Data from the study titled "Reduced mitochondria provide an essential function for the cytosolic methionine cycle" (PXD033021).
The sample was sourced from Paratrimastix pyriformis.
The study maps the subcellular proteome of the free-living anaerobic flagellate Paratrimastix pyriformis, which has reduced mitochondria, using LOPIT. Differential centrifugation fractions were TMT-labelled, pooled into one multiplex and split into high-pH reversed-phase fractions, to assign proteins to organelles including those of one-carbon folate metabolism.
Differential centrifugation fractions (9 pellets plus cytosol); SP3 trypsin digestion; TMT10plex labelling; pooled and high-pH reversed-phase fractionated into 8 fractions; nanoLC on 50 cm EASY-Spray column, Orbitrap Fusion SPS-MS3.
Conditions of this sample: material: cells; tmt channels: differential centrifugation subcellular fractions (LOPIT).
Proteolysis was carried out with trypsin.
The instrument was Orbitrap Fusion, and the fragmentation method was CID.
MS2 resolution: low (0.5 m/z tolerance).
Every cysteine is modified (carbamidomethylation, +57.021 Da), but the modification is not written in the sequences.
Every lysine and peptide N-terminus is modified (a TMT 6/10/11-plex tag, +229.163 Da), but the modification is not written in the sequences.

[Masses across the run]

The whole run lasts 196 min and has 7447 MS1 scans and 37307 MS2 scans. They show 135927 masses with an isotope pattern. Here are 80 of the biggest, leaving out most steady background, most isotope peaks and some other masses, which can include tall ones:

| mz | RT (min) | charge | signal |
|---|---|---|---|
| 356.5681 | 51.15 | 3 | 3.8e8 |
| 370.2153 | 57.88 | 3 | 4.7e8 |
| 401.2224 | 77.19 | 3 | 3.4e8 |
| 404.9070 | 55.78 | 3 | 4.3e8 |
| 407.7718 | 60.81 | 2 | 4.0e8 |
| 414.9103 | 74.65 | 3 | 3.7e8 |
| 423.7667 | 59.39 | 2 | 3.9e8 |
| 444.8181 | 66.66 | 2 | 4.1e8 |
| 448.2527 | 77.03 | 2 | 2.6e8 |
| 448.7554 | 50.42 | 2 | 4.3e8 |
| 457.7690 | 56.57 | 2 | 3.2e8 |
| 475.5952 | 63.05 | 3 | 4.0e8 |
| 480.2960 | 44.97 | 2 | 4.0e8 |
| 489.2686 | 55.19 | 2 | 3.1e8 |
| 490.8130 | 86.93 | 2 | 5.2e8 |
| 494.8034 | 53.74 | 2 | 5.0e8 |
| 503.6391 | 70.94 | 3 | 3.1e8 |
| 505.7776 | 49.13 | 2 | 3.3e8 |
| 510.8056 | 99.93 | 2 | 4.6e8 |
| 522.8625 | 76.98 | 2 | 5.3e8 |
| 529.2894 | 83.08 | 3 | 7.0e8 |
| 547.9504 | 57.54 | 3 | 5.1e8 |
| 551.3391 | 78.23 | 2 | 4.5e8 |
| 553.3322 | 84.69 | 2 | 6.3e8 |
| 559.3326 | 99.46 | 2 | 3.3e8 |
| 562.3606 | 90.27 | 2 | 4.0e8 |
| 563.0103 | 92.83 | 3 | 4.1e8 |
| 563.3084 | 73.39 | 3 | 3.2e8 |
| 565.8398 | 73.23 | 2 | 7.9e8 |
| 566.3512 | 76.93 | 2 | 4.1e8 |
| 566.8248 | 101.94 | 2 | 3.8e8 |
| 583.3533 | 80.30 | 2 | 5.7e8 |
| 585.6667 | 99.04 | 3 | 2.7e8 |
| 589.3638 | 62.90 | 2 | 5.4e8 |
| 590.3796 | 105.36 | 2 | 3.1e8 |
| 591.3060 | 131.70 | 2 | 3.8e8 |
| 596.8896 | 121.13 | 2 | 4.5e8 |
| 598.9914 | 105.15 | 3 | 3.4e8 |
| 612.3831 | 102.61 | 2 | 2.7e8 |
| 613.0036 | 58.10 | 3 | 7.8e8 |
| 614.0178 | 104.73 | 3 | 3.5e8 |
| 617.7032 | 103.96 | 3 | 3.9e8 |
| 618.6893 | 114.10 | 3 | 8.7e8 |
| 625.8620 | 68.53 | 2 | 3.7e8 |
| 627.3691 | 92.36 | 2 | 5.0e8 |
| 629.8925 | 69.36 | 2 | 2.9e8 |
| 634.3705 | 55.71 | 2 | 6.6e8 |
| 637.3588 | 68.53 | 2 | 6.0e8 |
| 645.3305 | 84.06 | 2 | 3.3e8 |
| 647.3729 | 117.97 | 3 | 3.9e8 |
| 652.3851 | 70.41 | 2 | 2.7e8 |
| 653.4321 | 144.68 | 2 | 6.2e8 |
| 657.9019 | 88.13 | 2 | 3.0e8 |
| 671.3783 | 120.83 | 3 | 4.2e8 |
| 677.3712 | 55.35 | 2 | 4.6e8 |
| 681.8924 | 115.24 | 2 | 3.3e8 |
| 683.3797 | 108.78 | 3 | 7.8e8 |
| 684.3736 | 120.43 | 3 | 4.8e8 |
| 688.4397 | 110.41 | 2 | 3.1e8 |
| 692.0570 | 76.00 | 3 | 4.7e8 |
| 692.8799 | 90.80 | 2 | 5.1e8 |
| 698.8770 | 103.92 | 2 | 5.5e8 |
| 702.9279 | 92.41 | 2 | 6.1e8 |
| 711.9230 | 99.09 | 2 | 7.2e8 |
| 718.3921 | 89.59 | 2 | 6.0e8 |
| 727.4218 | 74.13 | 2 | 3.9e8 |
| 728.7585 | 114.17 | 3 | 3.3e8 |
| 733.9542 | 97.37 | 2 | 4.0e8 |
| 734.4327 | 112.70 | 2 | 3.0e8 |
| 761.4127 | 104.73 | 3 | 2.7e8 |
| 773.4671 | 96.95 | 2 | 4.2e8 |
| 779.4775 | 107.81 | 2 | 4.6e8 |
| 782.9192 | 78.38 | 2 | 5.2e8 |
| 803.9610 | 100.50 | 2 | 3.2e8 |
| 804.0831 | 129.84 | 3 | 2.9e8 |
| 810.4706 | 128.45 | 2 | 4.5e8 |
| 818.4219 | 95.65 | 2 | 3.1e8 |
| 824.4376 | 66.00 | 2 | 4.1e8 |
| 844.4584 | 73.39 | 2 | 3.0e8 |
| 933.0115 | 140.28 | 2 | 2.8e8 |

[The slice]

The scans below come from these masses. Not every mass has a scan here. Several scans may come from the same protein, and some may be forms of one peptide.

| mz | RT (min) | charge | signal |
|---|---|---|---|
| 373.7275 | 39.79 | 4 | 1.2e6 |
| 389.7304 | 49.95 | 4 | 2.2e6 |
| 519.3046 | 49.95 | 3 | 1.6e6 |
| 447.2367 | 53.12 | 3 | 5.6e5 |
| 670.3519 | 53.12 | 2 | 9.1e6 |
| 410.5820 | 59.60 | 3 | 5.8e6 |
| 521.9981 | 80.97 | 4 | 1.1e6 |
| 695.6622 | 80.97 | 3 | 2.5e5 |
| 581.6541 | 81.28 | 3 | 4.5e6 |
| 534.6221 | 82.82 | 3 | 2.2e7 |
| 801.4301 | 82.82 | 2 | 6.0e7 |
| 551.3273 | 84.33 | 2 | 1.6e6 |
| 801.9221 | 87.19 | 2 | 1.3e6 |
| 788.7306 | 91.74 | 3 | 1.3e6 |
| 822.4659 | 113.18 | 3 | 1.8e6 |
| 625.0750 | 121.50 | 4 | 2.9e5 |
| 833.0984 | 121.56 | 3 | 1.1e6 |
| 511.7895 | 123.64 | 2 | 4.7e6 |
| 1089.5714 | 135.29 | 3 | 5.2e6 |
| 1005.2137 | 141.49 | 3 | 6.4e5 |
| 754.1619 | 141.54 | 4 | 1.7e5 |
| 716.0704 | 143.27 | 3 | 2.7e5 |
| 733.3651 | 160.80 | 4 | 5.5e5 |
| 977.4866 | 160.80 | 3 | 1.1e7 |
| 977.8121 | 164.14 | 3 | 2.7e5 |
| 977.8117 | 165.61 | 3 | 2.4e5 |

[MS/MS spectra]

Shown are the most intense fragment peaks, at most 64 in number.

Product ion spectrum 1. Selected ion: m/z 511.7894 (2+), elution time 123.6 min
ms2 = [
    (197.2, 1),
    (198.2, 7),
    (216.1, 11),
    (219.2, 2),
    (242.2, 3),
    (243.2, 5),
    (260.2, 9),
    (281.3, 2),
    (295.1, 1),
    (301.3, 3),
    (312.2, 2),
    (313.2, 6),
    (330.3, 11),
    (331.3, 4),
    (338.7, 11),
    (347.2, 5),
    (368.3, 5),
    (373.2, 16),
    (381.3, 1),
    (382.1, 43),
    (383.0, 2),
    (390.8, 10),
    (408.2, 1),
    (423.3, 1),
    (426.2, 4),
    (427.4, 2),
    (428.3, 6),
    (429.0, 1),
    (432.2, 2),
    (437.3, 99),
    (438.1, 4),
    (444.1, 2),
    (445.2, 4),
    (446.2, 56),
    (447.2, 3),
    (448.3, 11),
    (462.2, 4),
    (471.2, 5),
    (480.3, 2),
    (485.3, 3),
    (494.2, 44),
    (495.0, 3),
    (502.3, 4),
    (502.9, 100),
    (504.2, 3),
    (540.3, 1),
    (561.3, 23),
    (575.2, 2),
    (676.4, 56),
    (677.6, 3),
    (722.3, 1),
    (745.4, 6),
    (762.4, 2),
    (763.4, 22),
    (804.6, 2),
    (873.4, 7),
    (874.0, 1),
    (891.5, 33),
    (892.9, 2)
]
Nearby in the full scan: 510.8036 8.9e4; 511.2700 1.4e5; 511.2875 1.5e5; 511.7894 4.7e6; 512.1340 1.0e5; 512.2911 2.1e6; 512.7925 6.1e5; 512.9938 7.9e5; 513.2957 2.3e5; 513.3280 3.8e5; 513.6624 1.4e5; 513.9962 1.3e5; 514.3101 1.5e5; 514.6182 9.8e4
Proposed peptides:
- AFLDSQL (confidence 0.99)
Protein: YgeY family selenium metabolism-linked hydrolase (PAPYR_7431, A0ABQ8UGZ3)
Assigned peaks: {"242.2": "y2-H2O", "243.2": "y2-NH3", "260.2": "y2", "301.3": "b1", "347.2": "y3", "444.1": "y4-H2O", "445.2": "y4-NH3", "448.3": "b2", "462.2": "y4", "502.9": "p-H2O++", "561.3": "b3", "676.4": "b4", "745.4": "b5-H2O", "763.4": "b5", "873.4": "b6-H2O", "891.5": "b6"}

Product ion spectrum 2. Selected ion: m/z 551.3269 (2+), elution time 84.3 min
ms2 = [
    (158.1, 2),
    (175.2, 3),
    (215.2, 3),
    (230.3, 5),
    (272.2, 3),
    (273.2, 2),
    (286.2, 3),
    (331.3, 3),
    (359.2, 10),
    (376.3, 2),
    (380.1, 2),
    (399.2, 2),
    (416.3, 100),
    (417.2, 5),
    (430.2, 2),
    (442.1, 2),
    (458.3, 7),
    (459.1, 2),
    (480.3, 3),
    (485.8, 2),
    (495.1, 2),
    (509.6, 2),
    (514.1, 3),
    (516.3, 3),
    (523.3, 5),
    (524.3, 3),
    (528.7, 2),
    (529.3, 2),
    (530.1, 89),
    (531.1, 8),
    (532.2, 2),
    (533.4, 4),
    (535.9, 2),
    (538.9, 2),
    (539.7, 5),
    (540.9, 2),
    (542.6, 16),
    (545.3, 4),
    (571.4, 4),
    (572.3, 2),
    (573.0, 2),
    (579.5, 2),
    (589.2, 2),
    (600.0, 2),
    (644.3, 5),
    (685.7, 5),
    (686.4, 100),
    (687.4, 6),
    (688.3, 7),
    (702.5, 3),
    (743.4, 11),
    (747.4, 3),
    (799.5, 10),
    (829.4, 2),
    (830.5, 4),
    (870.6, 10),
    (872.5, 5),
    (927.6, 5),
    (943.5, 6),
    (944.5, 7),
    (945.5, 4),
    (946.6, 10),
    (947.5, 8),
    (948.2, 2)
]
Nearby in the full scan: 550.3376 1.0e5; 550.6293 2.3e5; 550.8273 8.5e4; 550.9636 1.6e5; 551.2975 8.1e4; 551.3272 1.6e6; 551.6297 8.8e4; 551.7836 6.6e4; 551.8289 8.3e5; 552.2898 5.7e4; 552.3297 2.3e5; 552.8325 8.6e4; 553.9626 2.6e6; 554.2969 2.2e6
Proposed peptides:
- EVLDIAGR (confidence 0.99)
Protein: Methionine aminopeptidase 1 (PAPYR_6293, A0ABQ8UGX0)
Assigned peaks: {"175.2": "y1", "215.2": "y2-NH3", "286.2": "y3-NH3", "331.3": "a1", "359.2": "b1", "399.2": "y4-NH3", "416.3": "y4", "417.2": "y4 isotope", "458.3": "b2", "459.1": "b2 isotope", "542.6": "p-H2O++", "571.4": "b3", "572.3": "b3 isotope", "644.3": "y6", "686.4": "b4", "687.4": "b4 isotope", "743.4": "y7", "799.5": "b5", "870.6": "b6", "927.6": "b7"}

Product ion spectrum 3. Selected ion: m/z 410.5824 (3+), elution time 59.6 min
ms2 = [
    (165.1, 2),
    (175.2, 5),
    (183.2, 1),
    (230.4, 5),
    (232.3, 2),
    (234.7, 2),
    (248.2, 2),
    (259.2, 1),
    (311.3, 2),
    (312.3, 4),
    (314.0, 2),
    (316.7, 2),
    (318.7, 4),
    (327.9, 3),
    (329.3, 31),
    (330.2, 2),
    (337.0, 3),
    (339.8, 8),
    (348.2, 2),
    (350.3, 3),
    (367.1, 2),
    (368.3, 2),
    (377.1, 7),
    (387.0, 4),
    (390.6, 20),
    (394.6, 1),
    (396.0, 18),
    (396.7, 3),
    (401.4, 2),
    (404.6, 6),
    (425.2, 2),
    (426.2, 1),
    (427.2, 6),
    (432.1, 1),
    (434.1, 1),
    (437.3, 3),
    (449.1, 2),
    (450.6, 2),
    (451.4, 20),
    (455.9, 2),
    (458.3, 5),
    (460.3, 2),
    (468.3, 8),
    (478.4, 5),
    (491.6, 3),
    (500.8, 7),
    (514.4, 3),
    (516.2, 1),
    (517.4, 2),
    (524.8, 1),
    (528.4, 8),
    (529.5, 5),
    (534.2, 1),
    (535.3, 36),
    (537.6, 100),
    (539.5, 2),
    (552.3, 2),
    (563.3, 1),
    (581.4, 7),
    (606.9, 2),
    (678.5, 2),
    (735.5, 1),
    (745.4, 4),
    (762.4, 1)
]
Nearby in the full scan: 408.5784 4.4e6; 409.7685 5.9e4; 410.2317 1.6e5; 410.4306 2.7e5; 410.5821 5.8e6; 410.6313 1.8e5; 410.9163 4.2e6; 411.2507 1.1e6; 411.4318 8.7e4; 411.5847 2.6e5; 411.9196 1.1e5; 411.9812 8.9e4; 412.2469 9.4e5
Proposed peptides:
- FTGPLRPGR (confidence 0.99)
Protein: Methionine aminopeptidase 1 (PAPYR_6293, A0ABQ8UGX0)
Assigned peaks: {"175.2": "y1", "232.3": "y2", "329.3": "y3", "427.2": "y8++", "451.4": "b6++", "478.4": "b2", "517.4": "b3-H2O", "528.4": "b8++", "535.3": "b3", "745.4": "b5"}

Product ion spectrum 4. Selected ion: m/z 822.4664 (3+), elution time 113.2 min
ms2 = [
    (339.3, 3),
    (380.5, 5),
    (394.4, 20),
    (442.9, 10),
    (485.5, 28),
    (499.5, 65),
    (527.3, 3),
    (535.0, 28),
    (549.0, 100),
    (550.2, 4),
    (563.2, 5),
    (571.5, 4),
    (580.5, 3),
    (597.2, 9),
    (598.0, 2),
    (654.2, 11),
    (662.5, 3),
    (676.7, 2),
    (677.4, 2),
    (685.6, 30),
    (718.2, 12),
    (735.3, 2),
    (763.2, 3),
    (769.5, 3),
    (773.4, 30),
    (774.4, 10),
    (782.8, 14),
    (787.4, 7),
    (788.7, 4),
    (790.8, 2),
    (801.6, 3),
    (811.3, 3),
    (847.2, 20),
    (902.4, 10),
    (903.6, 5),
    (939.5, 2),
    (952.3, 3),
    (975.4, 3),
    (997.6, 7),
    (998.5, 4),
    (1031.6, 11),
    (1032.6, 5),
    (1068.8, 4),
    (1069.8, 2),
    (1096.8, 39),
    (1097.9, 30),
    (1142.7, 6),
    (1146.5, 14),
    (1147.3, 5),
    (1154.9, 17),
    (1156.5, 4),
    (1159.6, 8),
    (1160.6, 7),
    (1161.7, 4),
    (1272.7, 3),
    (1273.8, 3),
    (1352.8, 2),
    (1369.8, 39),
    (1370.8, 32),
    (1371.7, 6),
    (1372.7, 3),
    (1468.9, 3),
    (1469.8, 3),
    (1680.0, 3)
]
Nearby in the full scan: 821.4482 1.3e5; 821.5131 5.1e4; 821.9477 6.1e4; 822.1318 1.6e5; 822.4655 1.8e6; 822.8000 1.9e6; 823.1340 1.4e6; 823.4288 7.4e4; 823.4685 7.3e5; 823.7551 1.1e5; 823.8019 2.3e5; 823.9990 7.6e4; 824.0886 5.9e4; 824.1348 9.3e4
Proposed peptides:
- AKEPLVPLQEEPISWDR (confidence 0.99)
Protein: Flavodoxin-like domain-containing protein (PAPYR_5731, A0ABQ8UH26)
Assigned peaks: {"394.4": "b3++", "442.9": "b4++", "499.5": "b5++", "549.0": "b6++", "563.2": "y4", "580.5": "y9++", "597.2": "b7++", "654.2": "b8++", "685.6": "y11++", "718.2": "b9++", "769.5": "b3-H2O", "773.4": "y6", "774.4": "y6 isotope", "782.8": "b10++", "787.4": "b3", "847.2": "b11++", "902.4": "y7", "903.6": "y7 isotope", "952.3": "b13++", "997.6": "b5", "998.5": "b5 isotope", "1031.6": "y8", "1032.6": "y8 isotope", "1068.8": "a6", "1096.8": "b6", "1097.9": "b6 isotope", "1146.5": "b16++", "1159.6": "y9", "1160.6": "y9 isotope", "1272.7": "y10", "1369.8": "y11", "1370.8": "y11 isotope", "1468.9": "y12", "1469.8": "y12 isotope"}

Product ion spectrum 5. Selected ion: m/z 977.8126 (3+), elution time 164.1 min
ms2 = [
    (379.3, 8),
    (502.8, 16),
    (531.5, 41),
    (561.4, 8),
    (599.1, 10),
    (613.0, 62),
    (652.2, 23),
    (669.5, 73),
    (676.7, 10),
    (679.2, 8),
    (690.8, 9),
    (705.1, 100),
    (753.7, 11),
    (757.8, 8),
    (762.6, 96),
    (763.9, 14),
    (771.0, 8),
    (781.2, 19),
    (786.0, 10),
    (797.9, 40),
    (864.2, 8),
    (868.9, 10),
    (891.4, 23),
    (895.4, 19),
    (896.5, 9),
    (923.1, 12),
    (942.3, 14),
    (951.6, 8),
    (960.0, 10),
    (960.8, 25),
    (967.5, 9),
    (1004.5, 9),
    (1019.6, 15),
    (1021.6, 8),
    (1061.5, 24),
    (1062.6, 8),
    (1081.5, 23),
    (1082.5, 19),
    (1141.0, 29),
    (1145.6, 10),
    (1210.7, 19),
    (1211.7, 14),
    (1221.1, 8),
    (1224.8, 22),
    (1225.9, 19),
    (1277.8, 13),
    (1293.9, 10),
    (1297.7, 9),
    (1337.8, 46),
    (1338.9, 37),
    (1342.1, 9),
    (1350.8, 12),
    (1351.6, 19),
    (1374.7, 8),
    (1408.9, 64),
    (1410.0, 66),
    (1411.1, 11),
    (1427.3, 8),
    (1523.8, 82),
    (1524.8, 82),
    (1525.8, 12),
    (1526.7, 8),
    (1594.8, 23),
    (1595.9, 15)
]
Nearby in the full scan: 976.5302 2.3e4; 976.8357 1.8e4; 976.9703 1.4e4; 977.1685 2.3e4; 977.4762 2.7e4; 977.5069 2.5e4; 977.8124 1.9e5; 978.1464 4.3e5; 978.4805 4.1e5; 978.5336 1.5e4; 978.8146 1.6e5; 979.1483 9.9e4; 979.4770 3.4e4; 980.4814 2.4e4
Relative to scan 1, this peptide measures about 1908.85 Da heavier. The peaks in common include that scan's b3, b4 and b6.
Proposed peptides:
- AFLDSQLGYLAPQ[Deamidated]SEWNECLFGR (confidence 0.85)
- AFLDSQLGYLAPQSEWN[Deamidated]ECLFGR (confidence 0.10)
Positional isomers that this scan does not fully resolve.
Protein: YgeY family selenium metabolism-linked hydrolase (PAPYR_7431, A0ABQ8UGZ3)
Assigned peaks (first sequence): {"379.3": "y3", "531.5": "b8++", "561.4": "b3", "613.0": "b9++", "652.2": "y5", "669.5": "b10++", "676.7": "b4", "705.1": "b11++", "762.6": "y12++", "781.2": "y6", "797.9": "y13++", "891.4": "b6", "895.4": "y7", "896.5": "y7 isotope", "1004.5": "b7", "1061.5": "b8", "1062.6": "b8 isotope", "1081.5": "y8", "1082.5": "y8 isotope", "1141.0": "b18++", "1210.7": "y9", "1211.7": "y9 isotope", "1221.1": "b19++", "1224.8": "b9", "1225.9": "b9 isotope", "1297.7": "y10", "1337.8": "b10", "1338.9": "b10 isotope", "1350.8": "b21++", "1408.9": "b11", "1410.0": "b11 isotope", "1523.8": "y12", "1524.8": "y12 isotope", "1594.8": "y13", "1595.9": "y13 isotope"}

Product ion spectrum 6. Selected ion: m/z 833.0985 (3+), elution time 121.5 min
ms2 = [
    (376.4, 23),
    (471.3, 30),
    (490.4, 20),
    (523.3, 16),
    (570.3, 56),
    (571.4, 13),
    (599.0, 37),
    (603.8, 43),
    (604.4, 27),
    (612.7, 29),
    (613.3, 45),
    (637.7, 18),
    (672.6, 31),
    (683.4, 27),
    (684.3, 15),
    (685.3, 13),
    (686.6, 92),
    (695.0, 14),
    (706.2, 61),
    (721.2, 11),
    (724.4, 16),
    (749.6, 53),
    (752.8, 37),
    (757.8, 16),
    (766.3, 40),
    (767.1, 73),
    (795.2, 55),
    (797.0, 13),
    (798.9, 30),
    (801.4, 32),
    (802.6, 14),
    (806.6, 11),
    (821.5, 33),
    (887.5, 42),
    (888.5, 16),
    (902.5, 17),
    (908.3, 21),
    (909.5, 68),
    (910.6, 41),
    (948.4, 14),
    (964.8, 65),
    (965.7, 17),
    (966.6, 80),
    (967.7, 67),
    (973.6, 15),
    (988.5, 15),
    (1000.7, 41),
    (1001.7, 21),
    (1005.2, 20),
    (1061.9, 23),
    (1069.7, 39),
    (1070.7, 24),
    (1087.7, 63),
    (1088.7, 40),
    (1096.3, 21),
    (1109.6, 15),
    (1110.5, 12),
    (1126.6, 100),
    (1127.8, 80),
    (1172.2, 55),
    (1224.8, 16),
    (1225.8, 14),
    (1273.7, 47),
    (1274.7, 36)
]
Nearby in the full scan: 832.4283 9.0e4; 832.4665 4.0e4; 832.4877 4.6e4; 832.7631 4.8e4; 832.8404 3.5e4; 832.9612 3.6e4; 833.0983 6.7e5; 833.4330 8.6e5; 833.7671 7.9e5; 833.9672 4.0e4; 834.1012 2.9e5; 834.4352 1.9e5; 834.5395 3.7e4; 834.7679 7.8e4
Proposed peptides:
- LQVPGYLSHFCGPECFK (confidence 0.99)
Protein: Methionine aminopeptidase 1 (PAPYR_6293, A0ABQ8UGX0)
Assigned peaks: {"376.4": "y1", "471.3": "b2", "523.3": "y2", "570.3": "b3", "571.4": "b3 isotope", "613.3": "b9++", "637.7": "y8++ or y14-H2O+++", "683.4": "y3", "684.3": "y3 isotope", "686.6": "b10++", "706.2": "y9++", "724.4": "b5", "749.6": "y10++", "766.3": "b11++", "795.2": "b12++", "797.0": "y11-H2O++", "887.5": "b6 or y12++", "908.3": "b14++", "909.5": "y5", "910.6": "y5 isotope", "948.4": "y6-H2O", "964.8": "y14++", "966.6": "y6", "988.5": "b15++", "1000.7": "b7", "1001.7": "b7 isotope", "1005.2": "y15-H2O++", "1061.9": "b16++", "1087.7": "b8", "1088.7": "b8 isotope", "1109.6": "y7-NH3", "1110.5": "y7-NH3 isotope", "1126.6": "y7", "1127.8": "y7 isotope", "1224.8": "b9", "1225.8": "b9 isotope", "1273.7": "y8", "1274.7": "y8 isotope"}

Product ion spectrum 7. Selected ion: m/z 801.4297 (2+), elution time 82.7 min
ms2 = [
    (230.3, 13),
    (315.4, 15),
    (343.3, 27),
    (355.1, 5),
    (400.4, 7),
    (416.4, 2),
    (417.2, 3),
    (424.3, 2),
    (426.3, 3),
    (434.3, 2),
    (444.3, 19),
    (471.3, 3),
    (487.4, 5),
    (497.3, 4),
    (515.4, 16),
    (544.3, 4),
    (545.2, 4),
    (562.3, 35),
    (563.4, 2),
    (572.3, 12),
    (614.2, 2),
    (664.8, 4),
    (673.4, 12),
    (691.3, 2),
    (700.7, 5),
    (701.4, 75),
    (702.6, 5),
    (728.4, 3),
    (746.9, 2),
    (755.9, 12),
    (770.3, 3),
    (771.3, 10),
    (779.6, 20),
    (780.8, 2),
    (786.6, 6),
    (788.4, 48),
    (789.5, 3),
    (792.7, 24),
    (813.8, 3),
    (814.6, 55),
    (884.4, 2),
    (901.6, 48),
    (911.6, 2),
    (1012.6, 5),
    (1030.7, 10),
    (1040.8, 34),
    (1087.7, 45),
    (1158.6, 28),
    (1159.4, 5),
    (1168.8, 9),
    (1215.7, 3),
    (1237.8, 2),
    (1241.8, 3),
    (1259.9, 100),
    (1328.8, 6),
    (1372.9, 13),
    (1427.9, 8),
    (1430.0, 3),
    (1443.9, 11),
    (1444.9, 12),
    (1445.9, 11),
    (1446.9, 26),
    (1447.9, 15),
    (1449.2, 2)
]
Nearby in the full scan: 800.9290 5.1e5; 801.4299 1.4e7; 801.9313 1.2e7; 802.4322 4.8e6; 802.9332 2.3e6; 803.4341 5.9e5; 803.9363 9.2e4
Proposed peptides:
- ITAGELPEQCVR (confidence 0.99)
Protein: YgeY family selenium metabolism-linked hydrolase (PAPYR_7431, A0ABQ8UGZ3)
Assigned peaks: {"315.4": "a1", "343.3": "b1", "416.4": "a2", "417.2": "y3-NH3", "426.3": "b2-H2O", "434.3": "y3", "444.3": "b2", "487.4": "a3", "497.3": "b3-H2O", "515.4": "b3", "562.3": "y4", "563.4": "y4 isotope", "572.3": "b4", "673.4": "y5-H2O or a5", "691.3": "y5", "701.4": "b5", "702.6": "b5 isotope", "770.3": "y6-H2O", "786.6": "a6", "788.4": "y6", "789.5": "y6 isotope", "792.7": "p-H2O++", "814.6": "b6", "884.4": "y7-NH3", "901.6": "y7", "911.6": "b7", "1030.7": "y8", "1040.8": "b8", "1087.7": "y9", "1158.6": "y10", "1168.8": "b9", "1241.8": "y11-H2O", "1259.9": "y11", "1328.8": "b10", "1427.9": "b11"}

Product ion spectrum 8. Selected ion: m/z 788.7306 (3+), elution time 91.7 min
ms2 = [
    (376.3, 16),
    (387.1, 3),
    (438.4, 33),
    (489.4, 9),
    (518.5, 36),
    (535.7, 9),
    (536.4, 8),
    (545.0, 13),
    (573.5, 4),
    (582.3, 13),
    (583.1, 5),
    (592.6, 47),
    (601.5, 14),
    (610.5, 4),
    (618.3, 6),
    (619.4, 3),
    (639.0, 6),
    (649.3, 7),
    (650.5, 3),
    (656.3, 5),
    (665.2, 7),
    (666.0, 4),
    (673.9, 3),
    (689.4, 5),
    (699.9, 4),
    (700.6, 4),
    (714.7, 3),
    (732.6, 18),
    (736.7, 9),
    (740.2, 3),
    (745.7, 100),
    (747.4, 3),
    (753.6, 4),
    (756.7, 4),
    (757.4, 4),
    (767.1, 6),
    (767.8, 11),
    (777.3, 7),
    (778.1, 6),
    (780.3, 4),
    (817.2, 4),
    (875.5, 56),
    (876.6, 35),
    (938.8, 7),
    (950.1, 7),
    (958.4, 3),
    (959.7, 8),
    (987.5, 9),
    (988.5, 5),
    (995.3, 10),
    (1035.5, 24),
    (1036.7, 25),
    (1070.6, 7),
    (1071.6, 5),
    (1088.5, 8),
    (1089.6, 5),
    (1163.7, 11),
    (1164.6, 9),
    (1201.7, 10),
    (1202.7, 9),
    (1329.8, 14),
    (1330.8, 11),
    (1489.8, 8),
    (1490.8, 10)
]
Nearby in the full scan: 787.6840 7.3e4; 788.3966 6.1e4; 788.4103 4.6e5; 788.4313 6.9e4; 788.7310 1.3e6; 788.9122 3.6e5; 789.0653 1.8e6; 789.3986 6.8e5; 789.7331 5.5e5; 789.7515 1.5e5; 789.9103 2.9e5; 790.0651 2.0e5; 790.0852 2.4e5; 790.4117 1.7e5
Proposed peptides:
- PGCTSPSATLQCPECLK (confidence 0.99)
Protein: Methionine aminopeptidase 1 (PAPYR_6293, A0ABQ8UGX0)
Assigned peaks: {"376.3": "y1", "438.4": "y5++", "489.4": "y2", "518.5": "y6++", "545.0": "b9++", "582.3": "y7++", "592.6": "b10-H2O++", "601.5": "b10++", "639.0": "y8++", "689.4": "y9++", "736.7": "b12-H2O++", "745.7": "b12++", "817.2": "y12++", "875.5": "y5", "876.6": "y5 isotope", "987.5": "b8", "988.5": "b8 isotope", "995.3": "b16++", "1035.5": "y6", "1070.6": "b9-H2O", "1071.6": "b9-H2O isotope", "1088.5": "b9", "1089.6": "b9 isotope", "1163.7": "y7", "1164.6": "y7 isotope", "1201.7": "b10", "1202.7": "b10 isotope", "1329.8": "b11", "1330.8": "b11 isotope", "1489.8": "b12"}

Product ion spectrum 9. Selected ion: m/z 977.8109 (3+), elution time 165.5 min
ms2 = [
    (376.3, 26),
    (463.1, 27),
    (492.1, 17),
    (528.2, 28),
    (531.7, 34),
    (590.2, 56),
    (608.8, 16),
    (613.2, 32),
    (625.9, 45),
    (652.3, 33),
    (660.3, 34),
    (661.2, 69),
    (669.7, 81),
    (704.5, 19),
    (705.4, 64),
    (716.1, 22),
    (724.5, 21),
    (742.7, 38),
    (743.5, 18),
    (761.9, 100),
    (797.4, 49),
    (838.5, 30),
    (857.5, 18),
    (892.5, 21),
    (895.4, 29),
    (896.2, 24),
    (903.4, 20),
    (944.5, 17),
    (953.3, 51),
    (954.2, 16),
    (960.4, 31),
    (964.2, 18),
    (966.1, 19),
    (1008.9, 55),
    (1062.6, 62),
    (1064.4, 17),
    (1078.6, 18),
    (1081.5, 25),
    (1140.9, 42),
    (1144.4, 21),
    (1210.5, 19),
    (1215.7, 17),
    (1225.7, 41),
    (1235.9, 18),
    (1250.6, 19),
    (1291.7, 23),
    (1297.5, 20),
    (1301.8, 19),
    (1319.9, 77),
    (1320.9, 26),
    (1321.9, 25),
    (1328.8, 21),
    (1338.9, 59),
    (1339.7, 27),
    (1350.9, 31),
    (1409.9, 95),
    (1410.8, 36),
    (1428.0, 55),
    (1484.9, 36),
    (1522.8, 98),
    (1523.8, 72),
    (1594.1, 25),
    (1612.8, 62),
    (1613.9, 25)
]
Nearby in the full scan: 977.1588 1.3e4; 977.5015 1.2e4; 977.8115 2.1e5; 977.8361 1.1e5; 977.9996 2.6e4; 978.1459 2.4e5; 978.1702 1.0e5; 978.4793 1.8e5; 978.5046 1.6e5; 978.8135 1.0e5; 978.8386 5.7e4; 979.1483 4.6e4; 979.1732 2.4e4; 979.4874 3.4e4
The same precursor as scan 5. A modification may sit on another residue here, which would move the fragments between the two sites. Shared peaks include that scan's b18++, b21++, y5, y7, y8, y9, y10 and y13++.
Proposed peptides:
- AFLDSQ[Deamidated]LGYLAPQSEWNECLFGR (confidence 0.90)
Protein: YgeY family selenium metabolism-linked hydrolase (PAPYR_7431, A0ABQ8UGZ3)
Assigned peaks: {"492.1": "y4", "652.3": "y5", "704.5": "y11-H2O++", "705.4": "b11++", "761.9": "y12++", "797.4": "y13++", "892.5": "b6", "895.4": "y7", "964.2": "y16++", "1062.6": "b8", "1081.5": "y8", "1140.9": "b18++", "1210.5": "y9", "1225.7": "b9", "1297.5": "y10", "1338.9": "b10", "1339.7": "b10 isotope", "1350.9": "b21++", "1409.9": "b11", "1410.8": "b11 isotope", "1522.8": "y12", "1523.8": "y12 isotope"}

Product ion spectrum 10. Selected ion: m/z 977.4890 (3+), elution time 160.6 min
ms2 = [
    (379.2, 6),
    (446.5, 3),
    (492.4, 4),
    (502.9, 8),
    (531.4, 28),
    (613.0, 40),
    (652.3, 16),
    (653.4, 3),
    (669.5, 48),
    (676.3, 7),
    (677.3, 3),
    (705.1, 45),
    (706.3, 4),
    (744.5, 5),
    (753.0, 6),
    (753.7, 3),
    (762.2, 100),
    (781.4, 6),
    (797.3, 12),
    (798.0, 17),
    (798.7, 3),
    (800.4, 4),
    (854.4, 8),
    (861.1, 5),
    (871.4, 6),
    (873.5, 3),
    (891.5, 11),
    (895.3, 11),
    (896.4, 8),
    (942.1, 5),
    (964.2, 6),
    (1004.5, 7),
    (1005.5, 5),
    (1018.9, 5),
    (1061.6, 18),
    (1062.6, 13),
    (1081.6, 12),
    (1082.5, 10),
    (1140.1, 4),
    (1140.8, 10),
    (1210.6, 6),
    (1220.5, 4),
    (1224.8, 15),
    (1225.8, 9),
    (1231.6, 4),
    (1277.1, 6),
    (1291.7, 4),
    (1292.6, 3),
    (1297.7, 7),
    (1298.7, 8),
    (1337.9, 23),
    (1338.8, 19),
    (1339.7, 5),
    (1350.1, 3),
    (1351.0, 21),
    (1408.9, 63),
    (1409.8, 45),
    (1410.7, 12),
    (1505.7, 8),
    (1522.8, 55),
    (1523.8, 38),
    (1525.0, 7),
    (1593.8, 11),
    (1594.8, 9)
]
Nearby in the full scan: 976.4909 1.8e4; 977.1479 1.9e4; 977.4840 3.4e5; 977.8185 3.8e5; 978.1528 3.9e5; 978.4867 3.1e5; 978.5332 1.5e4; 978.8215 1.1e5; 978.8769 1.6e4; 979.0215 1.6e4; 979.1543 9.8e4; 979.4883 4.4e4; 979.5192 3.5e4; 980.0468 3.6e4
Relative to scan 9, this peptide measures about 0.97 Da lighter. Shared peaks include scan 9's y7, y8, y9, y10, y12, y12++, y13++ and y16++.
Proposed peptides:
- AFLDSQLGYLAPQSEWNECLFGR (confidence 0.90)
Protein: YgeY family selenium metabolism-linked hydrolase (PAPYR_7431, A0ABQ8UGZ3)
Assigned peaks: {"379.2": "y3", "492.4": "y4", "531.4": "b8++", "613.0": "b9++", "652.3": "y5", "653.4": "y5 isotope", "669.5": "b10++", "705.1": "b11++", "744.5": "b12-H2O++", "762.2": "y12++", "781.4": "y6", "797.3": "y13++", "861.1": "b14++", "873.5": "b6-H2O", "891.5": "b6", "895.3": "y7", "896.4": "y7 isotope", "964.2": "y16++", "1004.5": "b7", "1005.5": "b7 isotope", "1061.6": "b8", "1062.6": "b8 isotope", "1081.6": "y8", "1082.5": "y8 isotope", "1140.1": "b18++", "1210.6": "y9", "1224.8": "b9", "1225.8": "b9 isotope", "1297.7": "y10", "1337.9": "b10", "1338.8": "b10 isotope", "1350.1": "b21++", "1408.9": "b11", "1409.8": "b11 isotope", "1522.8": "y12", "1523.8": "y12 isotope", "1593.8": "y13", "1594.8": "y13 isotope"}

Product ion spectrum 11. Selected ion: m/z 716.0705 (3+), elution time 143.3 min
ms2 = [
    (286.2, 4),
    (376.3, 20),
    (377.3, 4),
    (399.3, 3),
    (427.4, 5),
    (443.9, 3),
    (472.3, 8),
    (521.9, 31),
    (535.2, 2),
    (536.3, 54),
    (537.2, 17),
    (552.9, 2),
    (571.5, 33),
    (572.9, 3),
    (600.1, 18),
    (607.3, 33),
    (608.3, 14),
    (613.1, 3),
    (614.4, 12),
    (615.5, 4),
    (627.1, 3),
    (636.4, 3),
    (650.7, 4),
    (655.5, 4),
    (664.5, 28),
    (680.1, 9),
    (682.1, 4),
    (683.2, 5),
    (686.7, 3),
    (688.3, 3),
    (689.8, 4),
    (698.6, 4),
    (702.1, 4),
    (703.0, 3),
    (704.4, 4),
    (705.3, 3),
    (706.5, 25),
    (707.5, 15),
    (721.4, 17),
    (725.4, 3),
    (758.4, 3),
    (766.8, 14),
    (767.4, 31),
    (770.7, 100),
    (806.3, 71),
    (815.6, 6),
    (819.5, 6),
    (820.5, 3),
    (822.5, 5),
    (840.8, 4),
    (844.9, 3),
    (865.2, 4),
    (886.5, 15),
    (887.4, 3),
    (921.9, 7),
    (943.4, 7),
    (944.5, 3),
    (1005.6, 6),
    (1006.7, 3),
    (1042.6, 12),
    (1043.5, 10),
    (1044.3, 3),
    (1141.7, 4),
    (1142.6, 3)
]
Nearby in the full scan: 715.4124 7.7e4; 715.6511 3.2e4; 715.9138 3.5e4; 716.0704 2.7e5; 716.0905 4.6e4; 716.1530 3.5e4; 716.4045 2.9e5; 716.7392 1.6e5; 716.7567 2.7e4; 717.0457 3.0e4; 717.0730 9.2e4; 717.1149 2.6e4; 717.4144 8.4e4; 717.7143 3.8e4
Proposed peptides:
- GTADQLAGVVGEIVACK (confidence 0.99)
Protein: YgeY family selenium metabolism-linked hydrolase (PAPYR_7431, A0ABQ8UGZ3)
Assigned peaks: {"376.3": "y1", "377.3": "y1 isotope", "472.3": "b8++", "521.9": "b9++", "536.3": "y2", "537.2": "y2 isotope", "552.9": "y8++", "571.5": "b10++", "600.1": "b11++", "607.3": "y3", "608.3": "y3 isotope", "664.5": "b12++", "706.5": "y4", "721.4": "b13++", "770.7": "b14++", "806.3": "b15++", "819.5": "y5", "820.5": "y5 isotope", "886.5": "b7", "887.4": "b7 isotope", "1005.6": "y7", "1006.7": "y7 isotope", "1042.6": "b9", "1043.5": "b9 isotope", "1141.7": "b10", "1142.6": "b10 isotope"}

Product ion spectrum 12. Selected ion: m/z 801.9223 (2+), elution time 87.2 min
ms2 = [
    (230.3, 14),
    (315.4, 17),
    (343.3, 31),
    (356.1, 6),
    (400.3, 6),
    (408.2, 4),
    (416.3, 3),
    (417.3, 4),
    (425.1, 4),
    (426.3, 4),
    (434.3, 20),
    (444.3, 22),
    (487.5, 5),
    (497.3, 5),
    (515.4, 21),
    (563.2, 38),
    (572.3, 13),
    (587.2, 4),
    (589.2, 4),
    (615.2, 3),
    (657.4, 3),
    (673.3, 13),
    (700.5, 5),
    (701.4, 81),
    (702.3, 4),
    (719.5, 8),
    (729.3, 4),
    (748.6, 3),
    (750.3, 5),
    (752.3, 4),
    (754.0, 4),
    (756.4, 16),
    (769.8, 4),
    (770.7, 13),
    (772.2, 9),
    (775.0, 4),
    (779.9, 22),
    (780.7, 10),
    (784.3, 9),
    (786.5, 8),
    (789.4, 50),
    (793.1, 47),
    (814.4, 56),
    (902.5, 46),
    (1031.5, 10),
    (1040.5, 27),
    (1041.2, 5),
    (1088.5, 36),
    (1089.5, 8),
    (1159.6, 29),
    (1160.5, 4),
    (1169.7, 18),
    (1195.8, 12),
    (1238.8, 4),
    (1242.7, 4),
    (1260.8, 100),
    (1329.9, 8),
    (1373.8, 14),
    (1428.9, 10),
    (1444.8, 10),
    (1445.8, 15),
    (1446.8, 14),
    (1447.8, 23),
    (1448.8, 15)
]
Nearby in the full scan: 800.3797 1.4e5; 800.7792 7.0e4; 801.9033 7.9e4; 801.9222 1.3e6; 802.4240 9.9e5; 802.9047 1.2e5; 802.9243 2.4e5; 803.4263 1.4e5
Against scan 7, the neutral mass is about 0.99 Da heavier. The peaks in common include scan 7's b1, b2, b3, b4, b5, b6, b8 and y3.
Proposed peptides:
- ITAGELPEQ[Deamidated]CVR (confidence 0.99)
Protein: YgeY family selenium metabolism-linked hydrolase (PAPYR_7431, A0ABQ8UGZ3)
Assigned peaks: {"315.4": "a1", "343.3": "b1", "417.3": "y3-NH3", "434.3": "y3", "444.3": "b2", "487.5": "a3", "497.3": "b3-H2O", "515.4": "b3", "563.2": "y4", "572.3": "b4", "701.4": "b5", "702.3": "b5 isotope", "786.5": "a6", "789.4": "y6", "793.1": "p-H2O++", "814.4": "b6", "902.5": "y7", "1031.5": "y8", "1040.5": "b8", "1088.5": "y9", "1089.5": "y9 isotope", "1159.6": "y10", "1160.5": "y10 isotope", "1169.7": "b9", "1242.7": "y11-H2O", "1260.8": "y11", "1329.9": "b10", "1428.9": "b11"}

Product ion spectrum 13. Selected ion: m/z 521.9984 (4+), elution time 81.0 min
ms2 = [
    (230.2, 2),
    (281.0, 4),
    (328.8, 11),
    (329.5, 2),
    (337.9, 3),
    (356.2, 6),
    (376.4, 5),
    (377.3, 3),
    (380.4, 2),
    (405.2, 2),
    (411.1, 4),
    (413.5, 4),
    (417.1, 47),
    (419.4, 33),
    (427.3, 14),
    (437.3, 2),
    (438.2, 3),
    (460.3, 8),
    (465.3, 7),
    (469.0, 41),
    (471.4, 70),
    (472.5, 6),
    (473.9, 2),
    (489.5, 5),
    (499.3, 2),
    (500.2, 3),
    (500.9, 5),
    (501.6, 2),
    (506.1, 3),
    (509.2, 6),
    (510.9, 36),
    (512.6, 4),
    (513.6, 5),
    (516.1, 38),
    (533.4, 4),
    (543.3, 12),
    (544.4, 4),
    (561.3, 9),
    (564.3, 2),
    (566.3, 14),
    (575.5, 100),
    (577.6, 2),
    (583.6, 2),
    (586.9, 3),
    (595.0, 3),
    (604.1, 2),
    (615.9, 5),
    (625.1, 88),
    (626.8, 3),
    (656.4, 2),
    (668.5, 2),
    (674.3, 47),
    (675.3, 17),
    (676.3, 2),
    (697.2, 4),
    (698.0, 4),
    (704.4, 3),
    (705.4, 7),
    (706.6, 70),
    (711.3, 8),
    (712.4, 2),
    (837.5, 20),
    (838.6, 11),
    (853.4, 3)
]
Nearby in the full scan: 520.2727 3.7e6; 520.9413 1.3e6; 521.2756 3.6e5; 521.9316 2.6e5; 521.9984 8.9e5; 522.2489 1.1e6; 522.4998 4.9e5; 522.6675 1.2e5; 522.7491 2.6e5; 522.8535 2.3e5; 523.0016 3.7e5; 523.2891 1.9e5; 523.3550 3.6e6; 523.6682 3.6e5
Proposed peptides:
- FPSLYVETCAHEEHH (confidence 0.99)
Protein: YgeY family selenium metabolism-linked hydrolase (PAPYR_7431, A0ABQ8UGZ3)
Assigned peaks: {"417.1": "y10+++", "419.4": "b5++", "460.3": "y7++", "469.0": "b6++", "471.4": "y11+++", "510.9": "y8++", "543.3": "b3-H2O", "544.4": "b3-H2O isotope", "561.3": "b3", "566.3": "y9-H2O++", "575.5": "y9++", "625.1": "y10++", "656.4": "b4-H2O", "674.3": "b4", "675.3": "b4 isotope", "706.6": "y11++", "837.5": "b5", "838.6": "b5 isotope"}

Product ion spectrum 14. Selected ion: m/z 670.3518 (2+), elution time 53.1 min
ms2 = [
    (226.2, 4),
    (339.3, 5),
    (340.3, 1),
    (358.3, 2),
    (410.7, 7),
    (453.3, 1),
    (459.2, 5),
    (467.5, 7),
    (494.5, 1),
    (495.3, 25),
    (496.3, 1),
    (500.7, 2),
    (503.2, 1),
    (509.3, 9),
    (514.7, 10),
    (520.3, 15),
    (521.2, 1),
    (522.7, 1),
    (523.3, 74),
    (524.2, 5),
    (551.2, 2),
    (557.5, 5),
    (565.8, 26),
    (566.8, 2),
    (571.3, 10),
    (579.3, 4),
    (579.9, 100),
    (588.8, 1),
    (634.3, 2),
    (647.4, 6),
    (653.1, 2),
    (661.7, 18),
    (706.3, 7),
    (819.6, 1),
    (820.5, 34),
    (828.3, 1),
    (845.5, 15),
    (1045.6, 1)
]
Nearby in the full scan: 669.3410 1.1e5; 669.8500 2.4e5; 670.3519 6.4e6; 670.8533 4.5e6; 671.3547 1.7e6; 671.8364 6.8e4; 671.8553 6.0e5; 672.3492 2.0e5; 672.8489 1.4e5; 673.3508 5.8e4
Proposed peptides:
- GAHPNNPQIY (confidence 0.99)
Protein: YgeY family selenium metabolism-linked hydrolase (PAPYR_7431, A0ABQ8UGZ3)
Assigned peaks: {"358.3": "b2", "410.7": "b6++", "459.2": "b7++", "495.3": "b3", "496.3": "b3 isotope", "520.3": "y4", "521.2": "y4 isotope", "523.3": "b8++", "579.9": "b9++", "634.3": "y5", "661.7": "p-H2O++", "706.3": "b5", "820.5": "b6", "845.5": "y7", "1045.6": "b8"}

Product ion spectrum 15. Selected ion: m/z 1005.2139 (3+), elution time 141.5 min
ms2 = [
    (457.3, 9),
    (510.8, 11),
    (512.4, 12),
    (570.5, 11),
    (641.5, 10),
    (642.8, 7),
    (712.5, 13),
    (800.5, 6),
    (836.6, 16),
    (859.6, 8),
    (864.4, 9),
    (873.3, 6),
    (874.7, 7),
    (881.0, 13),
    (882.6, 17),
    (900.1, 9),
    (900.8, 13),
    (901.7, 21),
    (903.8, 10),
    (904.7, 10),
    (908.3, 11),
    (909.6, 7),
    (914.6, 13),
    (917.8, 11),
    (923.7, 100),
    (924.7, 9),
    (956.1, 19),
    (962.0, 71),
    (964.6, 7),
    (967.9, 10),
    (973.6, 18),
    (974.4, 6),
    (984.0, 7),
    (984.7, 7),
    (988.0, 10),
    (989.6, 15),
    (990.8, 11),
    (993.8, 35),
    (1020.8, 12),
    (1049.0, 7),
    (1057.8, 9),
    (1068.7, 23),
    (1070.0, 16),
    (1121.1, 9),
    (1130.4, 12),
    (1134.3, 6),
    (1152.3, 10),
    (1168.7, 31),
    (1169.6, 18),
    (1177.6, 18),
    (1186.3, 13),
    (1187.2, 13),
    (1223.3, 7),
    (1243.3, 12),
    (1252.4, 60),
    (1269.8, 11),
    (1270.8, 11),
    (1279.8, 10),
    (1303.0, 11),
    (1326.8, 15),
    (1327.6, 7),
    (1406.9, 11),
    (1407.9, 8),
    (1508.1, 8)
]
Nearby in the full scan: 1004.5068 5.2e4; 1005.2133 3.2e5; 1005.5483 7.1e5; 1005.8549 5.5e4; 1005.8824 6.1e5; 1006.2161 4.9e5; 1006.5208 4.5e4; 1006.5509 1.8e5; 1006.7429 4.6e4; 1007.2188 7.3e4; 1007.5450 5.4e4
Proposed peptides:
- NLIAASTPAPLEVTHTPLTTLMHENL (confidence 0.99)
Protein: Flavodoxin-like domain-containing protein (PAPYR_5731, A0ABQ8UH26)
Assigned peaks: {"457.3": "b2", "512.4": "y4", "570.5": "b3", "641.5": "b4", "712.5": "b5", "859.6": "y15-H2O++", "873.3": "b15++", "882.6": "b7-H2O", "900.8": "b7", "914.6": "b16-H2O++", "923.7": "b16++", "962.0": "b25+++", "964.6": "y17-H2O++", "973.6": "y17++", "1057.8": "y19++", "1068.7": "b9", "1168.7": "y10", "1169.6": "y10 isotope", "1186.3": "b21++", "1269.8": "y11", "1406.9": "y12", "1508.1": "y13"}

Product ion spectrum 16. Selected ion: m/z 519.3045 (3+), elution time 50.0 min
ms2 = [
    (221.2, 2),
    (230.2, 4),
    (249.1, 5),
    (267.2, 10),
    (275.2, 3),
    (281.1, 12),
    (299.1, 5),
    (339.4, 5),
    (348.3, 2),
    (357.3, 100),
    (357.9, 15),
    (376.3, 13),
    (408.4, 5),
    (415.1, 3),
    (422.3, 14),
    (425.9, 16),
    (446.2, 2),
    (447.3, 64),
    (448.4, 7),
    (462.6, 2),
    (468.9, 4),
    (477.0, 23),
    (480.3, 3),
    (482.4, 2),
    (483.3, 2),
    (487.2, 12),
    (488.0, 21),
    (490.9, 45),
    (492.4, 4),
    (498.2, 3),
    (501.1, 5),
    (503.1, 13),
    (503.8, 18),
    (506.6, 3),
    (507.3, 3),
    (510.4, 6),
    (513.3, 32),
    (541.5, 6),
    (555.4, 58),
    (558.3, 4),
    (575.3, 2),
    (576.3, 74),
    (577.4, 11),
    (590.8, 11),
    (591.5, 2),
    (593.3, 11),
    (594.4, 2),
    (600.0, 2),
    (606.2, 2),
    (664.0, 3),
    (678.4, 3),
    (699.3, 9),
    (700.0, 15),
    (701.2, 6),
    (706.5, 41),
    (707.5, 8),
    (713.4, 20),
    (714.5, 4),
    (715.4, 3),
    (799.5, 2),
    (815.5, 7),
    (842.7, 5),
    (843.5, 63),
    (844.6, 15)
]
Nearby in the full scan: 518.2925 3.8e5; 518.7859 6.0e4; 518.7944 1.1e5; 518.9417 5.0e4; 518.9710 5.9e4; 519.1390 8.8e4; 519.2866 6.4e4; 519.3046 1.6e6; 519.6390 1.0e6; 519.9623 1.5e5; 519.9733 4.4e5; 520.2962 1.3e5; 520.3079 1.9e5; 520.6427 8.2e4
Proposed peptides:
- SYLLHHEAK (confidence 0.99)
Protein: Flavodoxin-like domain-containing protein (PAPYR_5731, A0ABQ8UH26)
Assigned peaks: {"357.3": "y4++", "376.3": "y1", "422.3": "b5++", "425.9": "y5++", "447.3": "y2", "448.4": "y2 isotope", "480.3": "b2", "490.9": "b6++", "513.3": "p-H2O+++", "555.4": "b7++", "558.3": "y3-H2O", "575.3": "b3-H2O", "576.3": "y3", "577.4": "y3 isotope", "590.8": "b8++", "593.3": "b3", "594.4": "b3 isotope", "706.5": "b4", "707.5": "b4 isotope", "713.4": "y4", "714.5": "y4 isotope", "843.5": "b5", "844.6": "b5 isotope"}

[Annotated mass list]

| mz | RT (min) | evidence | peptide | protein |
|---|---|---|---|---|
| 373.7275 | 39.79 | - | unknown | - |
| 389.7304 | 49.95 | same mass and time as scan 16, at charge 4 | SYLLHHEAK | Flavodoxin-like domain-containing protein (A0ABQ8UH26) |
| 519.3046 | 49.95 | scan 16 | SYLLHHEAK | Flavodoxin-like domain-containing protein (A0ABQ8UH26) |
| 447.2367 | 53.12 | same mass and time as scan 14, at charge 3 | GAHPNNPQIY | YgeY family selenium metabolism-linked hydrolase (A0ABQ8UGZ3) |
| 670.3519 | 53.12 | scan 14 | GAHPNNPQIY | YgeY family selenium metabolism-linked hydrolase (A0ABQ8UGZ3) |
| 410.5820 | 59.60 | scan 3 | FTGPLRPGR | Methionine aminopeptidase 1 (A0ABQ8UGX0) |
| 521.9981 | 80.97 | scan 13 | FPSLYVETCAHEEHH | YgeY family selenium metabolism-linked hydrolase (A0ABQ8UGZ3) |
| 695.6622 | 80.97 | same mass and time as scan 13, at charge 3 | FPSLYVETCAHEEHH | YgeY family selenium metabolism-linked hydrolase (A0ABQ8UGZ3) |
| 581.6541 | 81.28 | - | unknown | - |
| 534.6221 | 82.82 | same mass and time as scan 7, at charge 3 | ITAGELPEQCVR | YgeY family selenium metabolism-linked hydrolase (A0ABQ8UGZ3) |
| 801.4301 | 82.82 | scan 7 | ITAGELPEQCVR | YgeY family selenium metabolism-linked hydrolase (A0ABQ8UGZ3) |
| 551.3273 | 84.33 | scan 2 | EVLDIAGR | Methionine aminopeptidase 1 (A0ABQ8UGX0) |
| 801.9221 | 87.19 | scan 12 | ITAGELPEQ[Deamidated]CVR | YgeY family selenium metabolism-linked hydrolase (A0ABQ8UGZ3) |
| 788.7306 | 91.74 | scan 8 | PGCTSPSATLQCPECLK | Methionine aminopeptidase 1 (A0ABQ8UGX0) |
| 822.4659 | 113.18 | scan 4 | AKEPLVPLQEEPISWDR | Flavodoxin-like domain-containing protein (A0ABQ8UH26) |
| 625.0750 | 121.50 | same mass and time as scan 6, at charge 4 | LQVPGYLSHFCGPECFK | Methionine aminopeptidase 1 (A0ABQ8UGX0) |
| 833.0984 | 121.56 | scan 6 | LQVPGYLSHFCGPECFK | Methionine aminopeptidase 1 (A0ABQ8UGX0) |
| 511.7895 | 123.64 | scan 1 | AFLDSQL | YgeY family selenium metabolism-linked hydrolase (A0ABQ8UGZ3) |
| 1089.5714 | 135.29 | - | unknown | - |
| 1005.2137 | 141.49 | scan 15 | NLIAASTPAPLEVTHTPLTTLMHENL | Flavodoxin-like domain-containing protein (A0ABQ8UH26) |
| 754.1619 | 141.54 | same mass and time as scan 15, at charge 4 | NLIAASTPAPLEVTHTPLTTLMHENL | Flavodoxin-like domain-containing protein (A0ABQ8UH26) |
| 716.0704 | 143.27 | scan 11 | GTADQLAGVVGEIVACK | YgeY family selenium metabolism-linked hydrolase (A0ABQ8UGZ3) |
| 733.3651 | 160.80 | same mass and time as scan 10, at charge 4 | AFLDSQLGYLAPQSEWNECLFGR | YgeY family selenium metabolism-linked hydrolase (A0ABQ8UGZ3) |
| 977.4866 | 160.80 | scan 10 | AFLDSQLGYLAPQSEWNECLFGR | YgeY family selenium metabolism-linked hydrolase (A0ABQ8UGZ3) |
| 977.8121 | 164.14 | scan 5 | AFLDSQLGYLAPQ[Deamidated]SEWNECLFGR (site uncertain) | YgeY family selenium metabolism-linked hydrolase (A0ABQ8UGZ3) |
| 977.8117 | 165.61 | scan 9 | AFLDSQ[Deamidated]LGYLAPQSEWNECLFGR | YgeY family selenium metabolism-linked hydrolase (A0ABQ8UGZ3) |

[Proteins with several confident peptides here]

- Scans 1, 5, 7, 9, 10, 11, 12, 13 and 14: 6 peptides of YgeY family selenium metabolism-linked hydrolase (PAPYR_7431, A0ABQ8UGZ3). These scans cover residues 140-179, 336-347, 379-388 and 505-519 of its 519 residues.
- Scans 2, 3, 6 and 8: 4 peptides of Methionine aminopeptidase 1 (PAPYR_6293, A0ABQ8UGX0). These scans cover residues 27-60, 81-89 and 144-151 of its 400 residues.
- Scans 4, 15 and 16: 3 peptides of Flavodoxin-like domain-containing protein (PAPYR_5731, A0ABQ8UH26). These scans cover residues 76-92, 113-121 and 184-209 of its 209 residues.